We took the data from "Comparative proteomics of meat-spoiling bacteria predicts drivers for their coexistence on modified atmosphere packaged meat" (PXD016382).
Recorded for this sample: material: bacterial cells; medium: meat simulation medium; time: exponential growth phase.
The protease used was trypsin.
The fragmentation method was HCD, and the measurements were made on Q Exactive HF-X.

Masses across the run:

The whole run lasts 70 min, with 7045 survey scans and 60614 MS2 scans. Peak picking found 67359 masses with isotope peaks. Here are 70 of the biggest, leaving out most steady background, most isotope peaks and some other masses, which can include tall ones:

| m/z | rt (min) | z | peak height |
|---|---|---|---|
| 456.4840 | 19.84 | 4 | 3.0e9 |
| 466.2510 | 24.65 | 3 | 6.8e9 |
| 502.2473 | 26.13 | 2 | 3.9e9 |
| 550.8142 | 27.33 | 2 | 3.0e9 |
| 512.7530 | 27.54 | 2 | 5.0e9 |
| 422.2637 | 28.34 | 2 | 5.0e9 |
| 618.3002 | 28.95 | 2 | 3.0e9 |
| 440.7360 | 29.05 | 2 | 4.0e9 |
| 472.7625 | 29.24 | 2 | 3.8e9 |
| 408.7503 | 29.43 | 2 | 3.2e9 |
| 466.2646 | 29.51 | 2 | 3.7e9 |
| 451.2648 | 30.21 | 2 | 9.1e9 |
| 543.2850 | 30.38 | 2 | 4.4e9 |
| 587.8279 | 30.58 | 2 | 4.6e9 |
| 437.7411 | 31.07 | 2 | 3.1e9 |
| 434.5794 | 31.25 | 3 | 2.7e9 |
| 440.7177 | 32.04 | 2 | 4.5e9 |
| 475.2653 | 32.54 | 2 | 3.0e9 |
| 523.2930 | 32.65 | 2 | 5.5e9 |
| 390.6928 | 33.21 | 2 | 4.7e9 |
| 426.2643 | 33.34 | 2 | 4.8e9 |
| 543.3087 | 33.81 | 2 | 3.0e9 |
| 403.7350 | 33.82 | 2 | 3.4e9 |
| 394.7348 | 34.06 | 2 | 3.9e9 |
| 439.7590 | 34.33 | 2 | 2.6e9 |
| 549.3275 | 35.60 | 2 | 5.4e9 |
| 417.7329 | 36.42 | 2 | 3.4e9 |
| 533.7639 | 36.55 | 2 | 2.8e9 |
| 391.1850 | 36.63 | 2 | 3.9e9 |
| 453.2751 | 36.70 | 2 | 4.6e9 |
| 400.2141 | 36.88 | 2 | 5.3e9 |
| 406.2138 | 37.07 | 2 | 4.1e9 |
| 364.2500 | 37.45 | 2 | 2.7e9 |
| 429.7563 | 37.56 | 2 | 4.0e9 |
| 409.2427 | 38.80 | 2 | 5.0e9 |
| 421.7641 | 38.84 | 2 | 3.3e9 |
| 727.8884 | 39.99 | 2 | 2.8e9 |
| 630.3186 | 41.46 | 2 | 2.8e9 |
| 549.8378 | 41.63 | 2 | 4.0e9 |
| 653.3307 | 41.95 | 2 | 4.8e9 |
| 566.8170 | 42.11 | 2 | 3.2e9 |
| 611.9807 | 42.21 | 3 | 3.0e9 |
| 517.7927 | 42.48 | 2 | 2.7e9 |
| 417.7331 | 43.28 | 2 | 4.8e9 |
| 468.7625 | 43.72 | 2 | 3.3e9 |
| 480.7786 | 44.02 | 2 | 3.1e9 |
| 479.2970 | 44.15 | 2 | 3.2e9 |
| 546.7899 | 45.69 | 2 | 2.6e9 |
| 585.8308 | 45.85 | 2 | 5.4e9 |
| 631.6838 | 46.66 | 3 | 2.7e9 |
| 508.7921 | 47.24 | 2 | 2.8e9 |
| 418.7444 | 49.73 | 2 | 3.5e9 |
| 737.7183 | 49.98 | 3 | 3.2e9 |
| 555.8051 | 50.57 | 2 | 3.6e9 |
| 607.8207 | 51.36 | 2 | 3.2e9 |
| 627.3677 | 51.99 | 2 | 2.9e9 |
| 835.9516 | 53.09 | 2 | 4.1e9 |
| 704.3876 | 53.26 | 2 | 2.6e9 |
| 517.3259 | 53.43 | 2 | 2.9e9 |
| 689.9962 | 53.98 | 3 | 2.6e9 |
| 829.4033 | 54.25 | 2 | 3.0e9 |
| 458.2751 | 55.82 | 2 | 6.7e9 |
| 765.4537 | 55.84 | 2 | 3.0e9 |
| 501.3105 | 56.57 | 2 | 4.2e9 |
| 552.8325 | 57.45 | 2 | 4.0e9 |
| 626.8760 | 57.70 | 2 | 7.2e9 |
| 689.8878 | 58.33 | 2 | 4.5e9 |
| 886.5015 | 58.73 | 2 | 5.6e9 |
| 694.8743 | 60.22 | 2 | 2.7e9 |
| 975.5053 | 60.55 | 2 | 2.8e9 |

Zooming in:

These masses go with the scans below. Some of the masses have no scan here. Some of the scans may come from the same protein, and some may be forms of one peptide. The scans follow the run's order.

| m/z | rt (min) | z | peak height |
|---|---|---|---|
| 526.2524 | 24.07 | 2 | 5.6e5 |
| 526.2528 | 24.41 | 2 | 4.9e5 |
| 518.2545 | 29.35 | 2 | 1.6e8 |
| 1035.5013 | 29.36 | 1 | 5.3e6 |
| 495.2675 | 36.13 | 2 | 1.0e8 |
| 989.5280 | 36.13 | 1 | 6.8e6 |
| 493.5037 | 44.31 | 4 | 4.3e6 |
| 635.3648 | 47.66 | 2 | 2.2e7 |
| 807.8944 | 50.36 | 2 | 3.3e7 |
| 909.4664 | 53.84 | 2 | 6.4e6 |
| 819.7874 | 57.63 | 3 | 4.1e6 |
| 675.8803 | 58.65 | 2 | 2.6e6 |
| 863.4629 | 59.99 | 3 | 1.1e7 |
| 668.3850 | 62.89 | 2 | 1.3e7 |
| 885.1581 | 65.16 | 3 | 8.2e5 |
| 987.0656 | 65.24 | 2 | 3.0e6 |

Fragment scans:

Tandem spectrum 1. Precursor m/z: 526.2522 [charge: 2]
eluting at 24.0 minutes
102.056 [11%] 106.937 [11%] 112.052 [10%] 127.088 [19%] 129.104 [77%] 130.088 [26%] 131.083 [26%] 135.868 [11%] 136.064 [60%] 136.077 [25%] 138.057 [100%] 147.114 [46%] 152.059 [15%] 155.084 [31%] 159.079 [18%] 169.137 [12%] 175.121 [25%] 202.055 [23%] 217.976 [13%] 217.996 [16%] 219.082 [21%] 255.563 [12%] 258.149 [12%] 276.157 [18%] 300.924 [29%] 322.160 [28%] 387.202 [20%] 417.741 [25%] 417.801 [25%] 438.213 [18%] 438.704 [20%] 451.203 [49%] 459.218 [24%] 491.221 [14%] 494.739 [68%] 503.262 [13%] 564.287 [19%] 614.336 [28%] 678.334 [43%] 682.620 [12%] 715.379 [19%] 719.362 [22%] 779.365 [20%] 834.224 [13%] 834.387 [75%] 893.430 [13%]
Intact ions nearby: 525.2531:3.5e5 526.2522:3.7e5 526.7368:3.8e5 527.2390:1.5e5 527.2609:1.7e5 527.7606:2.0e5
Fragment annotation:
| m/z | ion |
|---|---|
| 175.121 | y1 |
| 322.160 | y2 |
| 451.203 | y3 |
| 564.287 | y4 |
| 678.334 | y5 |
| 893.430 | y7 |
| 159.079 | b2 |
| 387.202 | y3-CH4SO |
| 614.336 | y5-CH4SO |
| 715.379 | y6-CH4SO |
| 438.213 | y7-H2O^2 |
| 438.704 | y7-NH3^2 |
| 131.083 | a2 |
| 102.056 | immonium E |
Match: ASNTNIEM(+15.99)R
Confidence: secure, 99%

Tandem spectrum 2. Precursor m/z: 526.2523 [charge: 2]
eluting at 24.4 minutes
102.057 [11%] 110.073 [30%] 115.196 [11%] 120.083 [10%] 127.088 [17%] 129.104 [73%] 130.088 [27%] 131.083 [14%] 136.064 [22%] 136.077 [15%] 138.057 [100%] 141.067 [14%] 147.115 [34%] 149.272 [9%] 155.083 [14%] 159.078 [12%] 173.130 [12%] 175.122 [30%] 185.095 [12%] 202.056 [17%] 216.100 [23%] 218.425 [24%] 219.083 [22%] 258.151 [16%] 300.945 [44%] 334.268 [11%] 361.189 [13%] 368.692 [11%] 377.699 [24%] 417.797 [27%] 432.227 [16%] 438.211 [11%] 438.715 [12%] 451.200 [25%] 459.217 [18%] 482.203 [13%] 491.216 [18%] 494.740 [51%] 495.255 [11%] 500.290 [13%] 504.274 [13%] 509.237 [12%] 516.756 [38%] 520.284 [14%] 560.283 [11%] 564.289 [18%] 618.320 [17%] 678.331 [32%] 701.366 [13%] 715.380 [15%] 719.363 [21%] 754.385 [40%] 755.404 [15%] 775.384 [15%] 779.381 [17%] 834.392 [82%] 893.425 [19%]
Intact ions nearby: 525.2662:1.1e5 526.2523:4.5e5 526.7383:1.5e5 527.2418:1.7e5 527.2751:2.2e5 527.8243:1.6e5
Same precursor as scan 1 and at about the same time. Shared peaks include scan 1's b2, y1, y3, y4, y5 and y7.
Fragment annotation:
| m/z | ion |
|---|---|
| 175.122 | y1 |
| 451.200 | y3 |
| 564.289 | y4 |
| 678.331 | y5 |
| 779.381 | y6 |
| 893.425 | y7 |
| 159.078 | b2 |
| 500.290 | y4-CH4SO |
| 715.380 | y6-CH4SO |
| 438.211 | y7-H2O^2 |
| 141.067 | b2-H2O |
| 131.083 | a2 |
| 102.057 | immonium E |
| 438.715 | y7-H2O^2+i |
Match: ASNTNIEM(+15.99)R
Confidence: secure, 99%
Probable co-eluting peptide: AM(+15.99)DTNDIEK [z=2] - y1 147.115, b2 219.083, y4 504.274, y5 618.320, y6 719.363, y7 834.392

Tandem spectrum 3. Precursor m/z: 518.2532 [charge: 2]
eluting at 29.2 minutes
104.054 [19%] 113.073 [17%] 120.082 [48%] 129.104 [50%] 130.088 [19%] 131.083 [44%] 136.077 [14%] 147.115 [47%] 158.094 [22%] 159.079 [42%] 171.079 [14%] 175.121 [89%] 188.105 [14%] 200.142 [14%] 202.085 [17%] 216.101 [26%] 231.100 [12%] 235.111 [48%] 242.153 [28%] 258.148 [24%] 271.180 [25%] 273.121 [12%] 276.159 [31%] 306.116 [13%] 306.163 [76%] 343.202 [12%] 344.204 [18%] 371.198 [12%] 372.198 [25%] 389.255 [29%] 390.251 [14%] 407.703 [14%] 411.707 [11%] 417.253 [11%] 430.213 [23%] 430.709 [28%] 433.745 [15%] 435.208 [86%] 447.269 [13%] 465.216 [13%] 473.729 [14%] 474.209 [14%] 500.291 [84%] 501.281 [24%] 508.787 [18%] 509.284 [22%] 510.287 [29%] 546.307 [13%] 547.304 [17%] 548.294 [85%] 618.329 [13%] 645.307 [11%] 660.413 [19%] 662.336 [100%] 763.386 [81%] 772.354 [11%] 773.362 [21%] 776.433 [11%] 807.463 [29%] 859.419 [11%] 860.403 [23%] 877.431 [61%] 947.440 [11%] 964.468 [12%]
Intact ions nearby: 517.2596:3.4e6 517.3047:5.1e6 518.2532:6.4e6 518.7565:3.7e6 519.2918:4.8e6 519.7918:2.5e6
Against scan 1, this peptide measures about 16.00 Da lighter. Shared peaks include that scan's b2 and y1. Moved by the same mass: that scan's y2 to 306.163, y3 to 435.208, y4 to 548.294, y5 to 662.336, y7 to 877.431.
Fragment annotation:
| m/z | ion |
|---|---|
| 175.121 | y1 |
| 306.163 | y2 |
| 435.208 | y3 |
| 548.294 | y4 |
| 662.336 | y5 |
| 763.386 | y6 |
| 877.431 | y7 |
| 964.468 | y8 |
| 159.079 | b2 |
| 273.121 | b3 |
| 158.094 | y1-NH3 |
| 645.307 | y5-NH3 |
| 859.419 | y7-H2O |
| 860.403 | y7-NH3 |
| 430.213 | y7-H2O^2 |
| 430.709 | y7-NH3^2 |
| 947.440 | y8-NH3 |
| 473.729 | y8-H2O^2 |
| 131.083 | a2 |
| 188.105 | internal-NT-CO |
| 202.085 | internal-SN |
| 216.101 | internal-NT |
| 104.054 | immonium M |
Match: ASNTNIEMR
Confidence: secure, 99%

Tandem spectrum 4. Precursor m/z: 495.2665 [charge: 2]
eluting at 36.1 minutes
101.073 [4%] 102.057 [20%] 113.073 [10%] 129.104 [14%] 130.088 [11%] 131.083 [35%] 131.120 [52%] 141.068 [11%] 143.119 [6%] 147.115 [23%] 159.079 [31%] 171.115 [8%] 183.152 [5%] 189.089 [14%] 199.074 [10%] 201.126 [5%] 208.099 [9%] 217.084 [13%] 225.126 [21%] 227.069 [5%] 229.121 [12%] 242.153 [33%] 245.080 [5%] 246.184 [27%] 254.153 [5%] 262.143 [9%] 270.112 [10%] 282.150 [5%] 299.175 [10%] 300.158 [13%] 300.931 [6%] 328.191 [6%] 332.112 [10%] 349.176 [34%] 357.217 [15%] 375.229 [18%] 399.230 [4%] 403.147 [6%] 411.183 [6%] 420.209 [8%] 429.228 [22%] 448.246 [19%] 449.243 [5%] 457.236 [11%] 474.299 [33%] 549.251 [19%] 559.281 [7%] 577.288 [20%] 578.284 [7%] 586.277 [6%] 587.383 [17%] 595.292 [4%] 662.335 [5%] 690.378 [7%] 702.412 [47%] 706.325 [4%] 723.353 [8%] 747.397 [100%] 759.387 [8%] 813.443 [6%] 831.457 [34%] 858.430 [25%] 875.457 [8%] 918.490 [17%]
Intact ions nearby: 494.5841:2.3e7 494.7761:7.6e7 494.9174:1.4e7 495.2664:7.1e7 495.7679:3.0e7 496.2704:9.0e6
Fragment annotation:
| m/z | ion |
|---|---|
| 147.115 | y1 |
| 246.184 | y2 |
| 375.229 | y3 |
| 474.299 | y4 |
| 587.383 | y5 |
| 702.412 | y6 |
| 831.457 | y7 |
| 918.490 | y8 |
| 159.079 | b2 |
| 403.147 | b4 |
| 129.104 | y1-H2O |
| 130.088 | y1-NH3 |
| 357.217 | y3-H2O |
| 813.443 | y7-H2O |
| 141.068 | b2-H2O |
| 270.112 | b3-H2O |
| 131.083 | a2 |
| 328.191 | internal-DIV |
| 332.112 | internal-SED |
| 457.236 | internal-EDIV |
| 102.057 | immonium E |
Match: ASEDIVEVK
Confidence: secure, 99%
Probable co-eluting peptide: LQGIEVSDK [z=2] - b2 242.153, y2 262.143, b3 299.175, y3 349.176, y4 448.246, y5 577.288, y6 690.378, y7 747.397, y8 875.457

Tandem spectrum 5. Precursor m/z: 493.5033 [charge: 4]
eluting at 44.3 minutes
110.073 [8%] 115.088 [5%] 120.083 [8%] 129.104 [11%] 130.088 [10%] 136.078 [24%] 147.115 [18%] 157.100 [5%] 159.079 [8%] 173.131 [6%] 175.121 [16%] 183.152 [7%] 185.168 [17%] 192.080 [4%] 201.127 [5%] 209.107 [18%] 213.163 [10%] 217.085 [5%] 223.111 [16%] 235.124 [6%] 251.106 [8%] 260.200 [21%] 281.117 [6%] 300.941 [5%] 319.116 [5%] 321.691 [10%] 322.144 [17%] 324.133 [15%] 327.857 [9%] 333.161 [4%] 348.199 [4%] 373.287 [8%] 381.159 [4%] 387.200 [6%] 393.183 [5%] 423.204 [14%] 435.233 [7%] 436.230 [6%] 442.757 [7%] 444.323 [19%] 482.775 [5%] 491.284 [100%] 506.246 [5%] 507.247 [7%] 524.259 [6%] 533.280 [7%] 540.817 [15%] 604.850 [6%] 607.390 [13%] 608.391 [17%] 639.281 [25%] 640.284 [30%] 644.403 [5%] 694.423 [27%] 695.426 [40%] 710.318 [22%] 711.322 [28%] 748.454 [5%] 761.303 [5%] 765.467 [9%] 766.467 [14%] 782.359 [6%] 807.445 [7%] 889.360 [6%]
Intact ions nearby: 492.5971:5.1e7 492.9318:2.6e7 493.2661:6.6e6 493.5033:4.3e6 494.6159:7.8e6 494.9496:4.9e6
Fragment annotation: no assignments
Match: unknown

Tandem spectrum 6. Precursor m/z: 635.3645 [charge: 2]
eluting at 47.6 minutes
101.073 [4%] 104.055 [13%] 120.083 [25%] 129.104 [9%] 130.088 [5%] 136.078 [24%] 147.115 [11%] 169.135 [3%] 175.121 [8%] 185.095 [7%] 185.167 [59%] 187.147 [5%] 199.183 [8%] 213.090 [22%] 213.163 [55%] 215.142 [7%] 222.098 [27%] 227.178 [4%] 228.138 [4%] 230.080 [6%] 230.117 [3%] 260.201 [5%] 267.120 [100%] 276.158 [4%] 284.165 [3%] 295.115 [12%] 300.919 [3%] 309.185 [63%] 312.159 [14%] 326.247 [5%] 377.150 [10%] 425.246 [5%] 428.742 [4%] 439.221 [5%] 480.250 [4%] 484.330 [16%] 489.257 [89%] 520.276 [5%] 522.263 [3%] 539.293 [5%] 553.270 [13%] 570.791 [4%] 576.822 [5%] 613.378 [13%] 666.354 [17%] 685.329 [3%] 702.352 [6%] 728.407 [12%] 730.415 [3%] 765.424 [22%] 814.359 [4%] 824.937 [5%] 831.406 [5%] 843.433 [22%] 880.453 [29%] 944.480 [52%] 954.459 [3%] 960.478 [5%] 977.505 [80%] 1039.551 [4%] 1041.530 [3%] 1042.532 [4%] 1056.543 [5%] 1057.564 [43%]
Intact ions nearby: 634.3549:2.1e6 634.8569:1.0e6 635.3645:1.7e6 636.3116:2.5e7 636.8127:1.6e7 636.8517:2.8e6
Fragment annotation:
| m/z | ion |
|---|---|
| 175.121 | y1 |
| 484.330 | y4 |
| 613.378 | y5 |
| 728.407 | y6 |
| 843.433 | y7 |
| 944.480 | y8 |
| 1057.564 | y9 |
| 213.163 | b2 |
| 326.247 | b3 |
| 1039.551 | y9-H2O |
| 520.276 | y9-H2O^2 |
| 576.822 | y10-H2O^2 |
| 185.167 | a2 |
Match: VLLTDDEPIVR
Confidence: secure, 99%
Probable co-eluting peptide: MYPDVLNYEK [z=2] - y1 147.115, y2 276.158, b2 295.115, y3 439.221, y4 553.270, y5 666.354, y6 765.424, y7 880.453, y8 977.505

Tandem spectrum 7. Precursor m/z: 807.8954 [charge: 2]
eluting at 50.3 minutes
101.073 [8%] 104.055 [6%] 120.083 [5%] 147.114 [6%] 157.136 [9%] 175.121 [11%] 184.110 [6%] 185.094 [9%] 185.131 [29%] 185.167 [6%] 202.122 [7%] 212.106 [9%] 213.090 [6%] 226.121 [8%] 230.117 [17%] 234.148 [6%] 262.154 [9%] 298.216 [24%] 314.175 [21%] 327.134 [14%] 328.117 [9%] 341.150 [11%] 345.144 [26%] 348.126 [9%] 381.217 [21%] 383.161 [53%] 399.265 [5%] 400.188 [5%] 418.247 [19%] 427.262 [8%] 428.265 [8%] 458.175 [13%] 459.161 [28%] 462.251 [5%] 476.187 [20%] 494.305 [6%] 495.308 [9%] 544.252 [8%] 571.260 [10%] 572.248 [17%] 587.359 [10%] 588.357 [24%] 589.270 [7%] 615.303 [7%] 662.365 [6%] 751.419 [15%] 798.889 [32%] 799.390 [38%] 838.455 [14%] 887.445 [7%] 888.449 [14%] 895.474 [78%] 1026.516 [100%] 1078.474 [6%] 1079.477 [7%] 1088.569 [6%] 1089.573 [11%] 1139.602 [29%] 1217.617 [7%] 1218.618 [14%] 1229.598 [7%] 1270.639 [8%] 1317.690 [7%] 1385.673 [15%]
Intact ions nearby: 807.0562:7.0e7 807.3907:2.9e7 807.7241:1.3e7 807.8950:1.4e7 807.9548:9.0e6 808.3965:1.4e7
Fragment annotation:
| m/z | ion |
|---|---|
| 175.121 | y1 |
| 262.154 | y2 |
| 418.247 | y4 |
| 588.357 | y6 |
| 751.419 | y7 |
| 838.455 | y8 |
| 895.474 | y9 |
| 1026.516 | y10 |
| 1139.602 | y11 |
| 1270.639 | y12 |
| 1385.673 | y13 |
| 230.117 | b2 |
| 345.144 | b3 |
| 476.187 | b4 |
| 589.270 | b5 |
| 212.106 | b2-H2O |
| 213.090 | b2-NH3 |
| 327.134 | b3-H2O |
| 328.117 | b3-NH3 |
| 458.175 | b4-H2O |
| 459.161 | b4-NH3 |
| 571.260 | b5-H2O |
| 572.248 | b5-NH3 |
| 101.073 | a1 |
| 202.122 | a2 |
| 798.889 | parent-H2O^2 |
| 348.126 | internal-TDM |
| 104.055 | immonium M |
| 799.390 | parent-H2O^2+i |
Match: QTDMIMGSYGIGVSR
Confidence: secure, 99%

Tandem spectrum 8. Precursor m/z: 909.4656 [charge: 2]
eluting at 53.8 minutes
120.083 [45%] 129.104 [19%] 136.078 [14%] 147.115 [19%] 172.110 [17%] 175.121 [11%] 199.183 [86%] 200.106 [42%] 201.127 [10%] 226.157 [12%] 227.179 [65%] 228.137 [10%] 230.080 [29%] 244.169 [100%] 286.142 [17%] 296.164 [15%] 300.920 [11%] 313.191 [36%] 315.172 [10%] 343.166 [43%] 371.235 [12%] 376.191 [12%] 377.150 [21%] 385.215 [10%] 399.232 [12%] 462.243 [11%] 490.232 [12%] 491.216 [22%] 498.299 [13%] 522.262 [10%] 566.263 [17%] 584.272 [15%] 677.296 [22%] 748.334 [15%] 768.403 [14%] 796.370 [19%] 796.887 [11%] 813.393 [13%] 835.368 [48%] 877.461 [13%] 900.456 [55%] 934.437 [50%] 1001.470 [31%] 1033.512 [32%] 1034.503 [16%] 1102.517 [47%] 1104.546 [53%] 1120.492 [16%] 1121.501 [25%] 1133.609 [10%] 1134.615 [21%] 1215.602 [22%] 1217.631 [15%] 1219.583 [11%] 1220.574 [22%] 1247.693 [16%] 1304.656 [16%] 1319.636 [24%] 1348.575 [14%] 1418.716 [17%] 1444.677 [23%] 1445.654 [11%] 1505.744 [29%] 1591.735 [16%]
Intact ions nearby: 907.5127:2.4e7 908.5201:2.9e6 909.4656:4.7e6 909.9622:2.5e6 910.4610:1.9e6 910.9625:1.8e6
Fragment annotation:
| m/z | ion |
|---|---|
| 147.115 | y1 |
| 376.191 | y3 |
| 491.216 | y4 |
| 677.296 | y5 |
| 748.334 | y6 |
| 835.368 | y7 |
| 934.437 | y8 |
| 1033.512 | y9 |
| 1104.546 | y10 |
| 1217.631 | y11 |
| 1304.656 | y12 |
| 1418.716 | y13 |
| 1505.744 | y14 |
| 200.106 | b2 |
| 313.191 | b3 |
| 129.104 | y1-H2O |
| 296.164 | b3-NH3 |
| 584.272 | b6-NH3 |
| 768.403 | b8-NH3 |
| 172.110 | a2 |
| 900.456 | parent-H2O^2 |
| 315.172 | internal-ISN |
| 371.235 | internal-SLAV |
Match: QAISNSLAVVSAWDNDK
Confidence: secure, 99%

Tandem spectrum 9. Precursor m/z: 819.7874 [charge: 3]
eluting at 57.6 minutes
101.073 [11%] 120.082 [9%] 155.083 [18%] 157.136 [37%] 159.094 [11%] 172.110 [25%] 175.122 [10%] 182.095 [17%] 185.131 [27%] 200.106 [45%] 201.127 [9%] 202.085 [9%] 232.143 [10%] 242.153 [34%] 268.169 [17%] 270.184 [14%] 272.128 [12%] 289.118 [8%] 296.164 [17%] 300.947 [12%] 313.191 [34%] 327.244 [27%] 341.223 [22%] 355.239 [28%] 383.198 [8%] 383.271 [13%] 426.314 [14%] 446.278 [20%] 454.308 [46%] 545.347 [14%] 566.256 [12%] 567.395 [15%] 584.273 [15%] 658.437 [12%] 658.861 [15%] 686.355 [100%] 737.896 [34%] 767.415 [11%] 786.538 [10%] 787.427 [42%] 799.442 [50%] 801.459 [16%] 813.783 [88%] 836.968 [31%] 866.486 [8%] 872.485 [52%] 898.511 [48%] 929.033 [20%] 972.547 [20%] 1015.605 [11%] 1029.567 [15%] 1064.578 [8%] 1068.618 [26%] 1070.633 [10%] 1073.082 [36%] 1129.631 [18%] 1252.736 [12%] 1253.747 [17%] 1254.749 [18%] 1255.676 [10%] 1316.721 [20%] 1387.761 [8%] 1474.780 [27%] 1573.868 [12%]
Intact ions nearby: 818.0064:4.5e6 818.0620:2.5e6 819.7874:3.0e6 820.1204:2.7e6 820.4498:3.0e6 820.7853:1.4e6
Compared with scan 8, this peptide measures about 639.42 Da heavier. Recurring here: scan 8's b2 and b3. Moved by the same mass: scan 8's y1 to 786.538 (y7 here), y3 to 1015.605 (y9 here), y5 to 1316.721 (y11 here), y6 to 1387.761 (y12 here), y7 to 1474.780 (y13 here).
Fragment annotation:
| m/z | ion |
|---|---|
| 175.122 | y1 |
| 446.278 | y4 |
| 545.347 | y5 |
| 658.437 | y6 |
| 786.538 | y7 |
| 1015.605 | y9 |
| 1316.721 | y11 |
| 658.861 | y11^2 |
| 1387.761 | y12 |
| 1474.780 | y13 |
| 737.896 | y13^2 |
| 1573.868 | y14 |
| 787.427 | y14^2 |
| 836.968 | y15^2 |
| 872.485 | y16^2 |
| 929.033 | y17^2 |
| 972.547 | y18^2 |
| 1029.567 | y19^2 |
| 1073.082 | y20^2 |
| 1129.631 | y21^2 |
| 200.106 | b2 |
| 313.191 | b3 |
| 1064.578 | y20-NH3^2 |
| 182.095 | b2-H2O |
| 296.164 | b3-NH3 |
| 383.198 | b4-NH3 |
| 584.273 | b6-NH3 |
| 767.415 | b8-H2O |
| 866.486 | b9-H2O |
| 101.073 | a1 |
| 172.110 | a2 |
| 813.783 | parent-H2O^3 |
| 157.136 | internal-AI-CO |
| 185.131 | internal-AI |
| 201.127 | internal-IS |
| 202.085 | internal-SN |
| 270.184 | internal-AVV |
| 289.118 | internal-SNS |
| 383.271 | internal-LAVV |
| 159.094 | immonium W |
Match: QAISNSLAVVSAWDNDKLVGLTR
Confidence: secure, 99%

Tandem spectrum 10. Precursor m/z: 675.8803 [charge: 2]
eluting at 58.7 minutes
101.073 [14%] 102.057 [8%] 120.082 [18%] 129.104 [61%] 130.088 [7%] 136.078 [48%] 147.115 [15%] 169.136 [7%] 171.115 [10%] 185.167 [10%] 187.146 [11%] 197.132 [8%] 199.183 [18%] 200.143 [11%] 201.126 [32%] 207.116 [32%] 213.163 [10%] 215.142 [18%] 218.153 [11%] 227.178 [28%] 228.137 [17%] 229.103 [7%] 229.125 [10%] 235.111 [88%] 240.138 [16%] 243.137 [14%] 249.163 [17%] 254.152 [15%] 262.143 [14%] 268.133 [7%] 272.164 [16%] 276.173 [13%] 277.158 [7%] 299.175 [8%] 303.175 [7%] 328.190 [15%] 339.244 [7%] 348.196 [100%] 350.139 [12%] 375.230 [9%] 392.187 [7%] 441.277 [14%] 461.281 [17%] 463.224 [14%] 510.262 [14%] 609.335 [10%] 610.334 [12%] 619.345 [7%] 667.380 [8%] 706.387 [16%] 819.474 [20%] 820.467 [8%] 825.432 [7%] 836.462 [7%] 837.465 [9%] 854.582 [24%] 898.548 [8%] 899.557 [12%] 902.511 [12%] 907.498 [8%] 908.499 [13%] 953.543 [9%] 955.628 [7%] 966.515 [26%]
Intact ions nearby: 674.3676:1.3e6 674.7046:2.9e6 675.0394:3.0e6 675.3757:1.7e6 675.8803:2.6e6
Fragment annotation:
| m/z | ion |
|---|---|
| 147.115 | y1 |
| 262.143 | y2 |
| 375.230 | y3 |
| 706.387 | y6 |
| 819.474 | y7 |
| 966.515 | y8 |
| 171.115 | b2 |
| 272.164 | b3 |
| 129.104 | y1-H2O |
| 130.088 | y1-NH3 |
| 902.511 | y8-CH4SO |
| 610.334 | y11-H2O^2 |
| 254.152 | b3-H2O |
Match: IGTIM(+15.99)LSMILDK
Confidence: secure, 99%

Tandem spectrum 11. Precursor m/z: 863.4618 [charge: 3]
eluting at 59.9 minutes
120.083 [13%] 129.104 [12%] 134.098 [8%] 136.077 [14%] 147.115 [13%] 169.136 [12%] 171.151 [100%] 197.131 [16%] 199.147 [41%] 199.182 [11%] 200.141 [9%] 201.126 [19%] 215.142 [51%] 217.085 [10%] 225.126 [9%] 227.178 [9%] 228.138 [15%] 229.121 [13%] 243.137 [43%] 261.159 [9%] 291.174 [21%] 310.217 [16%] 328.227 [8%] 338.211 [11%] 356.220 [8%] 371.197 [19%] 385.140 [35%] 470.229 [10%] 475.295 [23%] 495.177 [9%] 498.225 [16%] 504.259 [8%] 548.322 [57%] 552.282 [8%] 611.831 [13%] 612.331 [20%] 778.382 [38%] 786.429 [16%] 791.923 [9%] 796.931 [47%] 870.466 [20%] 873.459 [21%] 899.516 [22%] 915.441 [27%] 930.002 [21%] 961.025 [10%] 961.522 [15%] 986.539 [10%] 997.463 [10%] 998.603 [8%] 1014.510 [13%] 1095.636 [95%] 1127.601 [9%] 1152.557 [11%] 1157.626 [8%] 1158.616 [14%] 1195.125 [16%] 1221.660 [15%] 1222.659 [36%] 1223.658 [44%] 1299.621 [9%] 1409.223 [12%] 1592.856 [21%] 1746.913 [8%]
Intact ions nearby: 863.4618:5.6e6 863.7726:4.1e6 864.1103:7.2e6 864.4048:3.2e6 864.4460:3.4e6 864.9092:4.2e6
Fragment annotation:
| m/z | ion |
|---|---|
| 147.115 | y1 |
| 261.159 | y2 |
| 552.282 | y4 |
| 778.382 | y6 |
| 915.441 | y7 |
| 1014.510 | y8 |
| 1127.601 | y9 |
| 791.923 | y13^2 |
| 873.459 | y14^2 |
| 930.002 | y15^2 |
| 986.539 | y16^2 |
| 1195.125 | y21^2 |
| 199.147 | b2 |
| 371.197 | b4 |
| 129.104 | y1-H2O |
| 1222.659 | y10-H2O |
| 1223.658 | y10-NH3 |
| 612.331 | y10-NH3^2 |
| 171.151 | a2 |
| 310.217 | internal-TII-H2O |
| 328.227 | internal-TII |
| 136.077 | immonium Y |
Match: VVGDGSTIIYVQDLLVHPEYQNK at M+1
Confidence: secure, 99%

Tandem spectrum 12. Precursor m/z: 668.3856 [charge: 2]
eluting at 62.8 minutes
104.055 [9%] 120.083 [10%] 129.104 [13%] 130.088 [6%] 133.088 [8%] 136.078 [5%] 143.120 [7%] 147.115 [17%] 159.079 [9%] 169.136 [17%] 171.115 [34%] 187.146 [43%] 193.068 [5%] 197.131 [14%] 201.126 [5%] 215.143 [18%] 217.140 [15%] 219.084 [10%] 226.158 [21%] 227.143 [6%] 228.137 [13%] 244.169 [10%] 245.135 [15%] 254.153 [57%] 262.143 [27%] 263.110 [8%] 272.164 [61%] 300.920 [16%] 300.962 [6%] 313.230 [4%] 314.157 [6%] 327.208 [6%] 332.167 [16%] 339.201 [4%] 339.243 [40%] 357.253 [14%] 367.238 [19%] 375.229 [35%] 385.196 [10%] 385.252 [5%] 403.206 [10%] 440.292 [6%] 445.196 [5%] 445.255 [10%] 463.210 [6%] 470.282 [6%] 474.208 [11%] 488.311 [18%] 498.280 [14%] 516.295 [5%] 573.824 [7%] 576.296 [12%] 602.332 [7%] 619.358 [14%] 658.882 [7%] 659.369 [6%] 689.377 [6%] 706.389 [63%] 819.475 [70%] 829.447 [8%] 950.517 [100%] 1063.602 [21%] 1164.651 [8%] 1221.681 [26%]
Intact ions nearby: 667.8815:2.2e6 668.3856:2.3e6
Fragment annotation:
| m/z | ion |
|---|---|
| 147.115 | y1 |
| 262.143 | y2 |
| 375.229 | y3 |
| 488.311 | y4 |
| 619.358 | y5 |
| 706.389 | y6 |
| 819.475 | y7 |
| 950.517 | y8 |
| 1063.602 | y9 |
| 1164.651 | y10 |
| 1221.681 | y11 |
| 171.115 | b2 |
| 272.164 | b3 |
| 385.252 | b4 |
| 516.295 | b5 |
| 129.104 | y1-H2O |
| 130.088 | y1-NH3 |
| 602.332 | y5-NH3 |
| 573.824 | y10-H2O^2 |
| 254.153 | b3-H2O |
| 367.238 | b4-H2O |
| 498.280 | b5-H2O |
| 829.447 | b8-H2O |
| 143.120 | a2 |
| 244.169 | a3 |
| 357.253 | a4 |
| 658.882 | parent-H2O^2 |
| 659.369 | parent-NH3^2 |
| 159.079 | internal-GT |
| 187.146 | internal-TI-CO |
| 197.131 | internal-TI-H2O |
| 201.126 | internal-LS |
| 215.143 | internal-TI |
| 217.140 | internal-IM-CO |
| 219.084 | internal-SM |
| 245.135 | internal-IM |
| 314.157 | internal-MLS-H2O |
| 332.167 | internal-MLS |
| 403.206 | internal-GTIM |
| 445.255 | internal-IMLS |
| 463.210 | internal-MLSM |
| 104.055 | immonium M |
Match: IGTIMLSMILDK at M+1
Confidence: secure, 99%

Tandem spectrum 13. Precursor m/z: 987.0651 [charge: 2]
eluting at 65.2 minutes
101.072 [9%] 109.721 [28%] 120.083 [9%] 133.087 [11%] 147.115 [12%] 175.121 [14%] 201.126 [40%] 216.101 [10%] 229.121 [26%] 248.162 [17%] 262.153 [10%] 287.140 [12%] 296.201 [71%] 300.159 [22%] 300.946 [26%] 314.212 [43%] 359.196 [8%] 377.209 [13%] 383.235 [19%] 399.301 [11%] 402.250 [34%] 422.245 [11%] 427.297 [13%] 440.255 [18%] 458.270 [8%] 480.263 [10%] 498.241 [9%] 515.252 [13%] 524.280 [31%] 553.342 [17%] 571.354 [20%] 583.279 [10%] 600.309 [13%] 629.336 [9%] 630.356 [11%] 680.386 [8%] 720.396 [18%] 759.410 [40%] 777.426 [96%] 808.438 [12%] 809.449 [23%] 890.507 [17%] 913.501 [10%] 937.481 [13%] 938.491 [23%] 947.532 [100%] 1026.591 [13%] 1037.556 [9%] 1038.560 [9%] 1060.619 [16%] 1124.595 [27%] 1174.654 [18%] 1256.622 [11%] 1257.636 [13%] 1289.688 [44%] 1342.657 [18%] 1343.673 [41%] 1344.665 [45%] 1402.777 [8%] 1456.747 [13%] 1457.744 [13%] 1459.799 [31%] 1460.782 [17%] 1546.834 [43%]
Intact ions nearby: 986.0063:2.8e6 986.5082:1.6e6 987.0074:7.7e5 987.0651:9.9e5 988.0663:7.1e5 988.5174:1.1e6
Fragment annotation:
| m/z | ion |
|---|---|
| 147.115 | y1 |
| 248.162 | y2 |
| 377.209 | y3 |
| 524.280 | y4 |
| 720.396 | y6 |
| 777.426 | y7 |
| 890.507 | y8 |
| 947.532 | y9 |
| 1060.619 | y10 |
| 1174.654 | y11 |
| 1289.688 | y12 |
| 1402.777 | y13 |
| 1459.799 | y14 |
| 1546.834 | y15 |
| 201.126 | b2 |
| 314.212 | b3 |
| 427.297 | b4 |
| 571.354 | b6 |
| 1026.591 | b10 |
| 359.196 | y3-H2O |
| 759.410 | y7-H2O |
| 296.201 | b3-H2O |
| 553.342 | b6-H2O |
| 399.301 | a4 |
| 229.121 | internal-ID |
| 120.083 | immonium F |
Match: ISLLSGIDNIGIGPVFETK
Confidence: secure, 99%

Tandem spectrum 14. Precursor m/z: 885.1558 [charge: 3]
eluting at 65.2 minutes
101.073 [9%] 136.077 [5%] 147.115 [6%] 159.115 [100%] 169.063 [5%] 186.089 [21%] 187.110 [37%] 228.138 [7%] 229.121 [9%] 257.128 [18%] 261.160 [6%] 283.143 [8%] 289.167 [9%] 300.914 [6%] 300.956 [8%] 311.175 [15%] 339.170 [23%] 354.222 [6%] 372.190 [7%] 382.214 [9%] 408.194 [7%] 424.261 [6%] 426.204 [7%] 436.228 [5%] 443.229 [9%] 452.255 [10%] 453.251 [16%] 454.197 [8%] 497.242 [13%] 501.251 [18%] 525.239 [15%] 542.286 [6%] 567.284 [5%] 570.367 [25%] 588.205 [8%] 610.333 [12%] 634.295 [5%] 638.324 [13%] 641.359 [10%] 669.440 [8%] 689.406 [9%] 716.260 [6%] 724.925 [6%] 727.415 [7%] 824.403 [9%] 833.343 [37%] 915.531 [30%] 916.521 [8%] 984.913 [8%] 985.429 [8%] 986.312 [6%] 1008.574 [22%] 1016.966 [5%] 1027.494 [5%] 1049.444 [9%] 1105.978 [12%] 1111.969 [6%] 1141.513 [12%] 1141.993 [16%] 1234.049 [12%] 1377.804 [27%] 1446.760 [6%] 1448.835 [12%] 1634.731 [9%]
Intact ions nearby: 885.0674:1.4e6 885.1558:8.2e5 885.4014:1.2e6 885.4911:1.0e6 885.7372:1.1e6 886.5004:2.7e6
Fragment annotation:
| m/z | ion |
|---|---|
| 147.115 | y1 |
| 570.367 | y5 |
| 669.440 | y6 |
| 1377.804 | y12 |
| 689.406 | y12^2 |
| 1448.835 | y13 |
| 724.925 | y13^2 |
| 915.531 | y17^2 |
| 1008.574 | y18^2 |
| 169.063 | b2 |
| 525.239 | b6 |
| 638.324 | b7 |
| 824.403 | b8 |
| 497.242 | a6 |
| 283.143 | internal-PAN |
| 311.175 | internal-PVN |
| 382.214 | internal-PANV |
| 424.261 | internal-PVNI |
| 453.251 | internal-PANVA |
Match: AD(-18.01)ADGLIWPANVAPFDVHIVPVNIK
Confidence: outside chance, 35%
Close rivals: something unlisted, favoured, 65%

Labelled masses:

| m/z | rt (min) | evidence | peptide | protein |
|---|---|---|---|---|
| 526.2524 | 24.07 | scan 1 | ASNTNIEM(+15.99)R | proS |
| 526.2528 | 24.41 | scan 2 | ASNTNIEM(+15.99)R | proS |
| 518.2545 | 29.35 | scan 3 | ASNTNIEMR | proS |
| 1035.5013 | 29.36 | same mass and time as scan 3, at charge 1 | ASNTNIEMR | proS |
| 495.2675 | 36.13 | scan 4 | ASEDIVEVK | proS |
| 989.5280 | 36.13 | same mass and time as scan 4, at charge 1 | ASEDIVEVK | proS |
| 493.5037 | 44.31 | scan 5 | not assigned | - |
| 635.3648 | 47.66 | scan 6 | VLLTDDEPIVR | Acetyltransferase, GNAT family (A0ABP2B5Q5) |
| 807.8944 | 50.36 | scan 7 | QTDMIMGSYGIGVSR | proS |
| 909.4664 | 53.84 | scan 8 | QAISNSLAVVSAWDNDK | Acetyltransferase, GNAT family (A0ABP2B5Q5) |
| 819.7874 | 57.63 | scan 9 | QAISNSLAVVSAWDNDKLVGLTR | Acetyltransferase, GNAT family (A0ABP2B5Q5) |
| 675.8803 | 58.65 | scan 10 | IGTIM(+15.99)LSMILDK | Acetyltransferase, GNAT family (A0ABP2B5Q5) |
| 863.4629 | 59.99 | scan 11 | VVGDGSTIIYVQDLLVHPEYQNK at M+1 | Acetyltransferase, GNAT family (A0ABP2B5Q5) |
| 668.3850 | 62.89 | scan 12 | IGTIMLSMILDK at M+1 | Acetyltransferase, GNAT family (A0ABP2B5Q5) |
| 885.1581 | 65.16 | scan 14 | AD(-18.01)ADGLIWPANVAPFDVHIVPVNIK (only a guess) | proS, if the peptide is right |
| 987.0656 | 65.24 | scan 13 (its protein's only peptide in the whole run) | ISLLSGIDNIGIGPVFETK | thiE (rests on one peptide) |

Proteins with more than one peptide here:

- Scans 1, 2, 3, 4 and 7: 3 peptides of Proline--tRNA ligase (proS, A0ABN1PZN9). These scans cover residues 435-449, 536-544 and 547-555 of its 571 residues. Scan 14 may belong here too.
- Scans 6, 8, 9, 10, 11 and 12: 5 peptides of Acetyltransferase, GNAT family (C122C_0710, A0ABP2B5Q5). These scans cover residues 36-81, 83-94 and 102-112 of its 135 residues.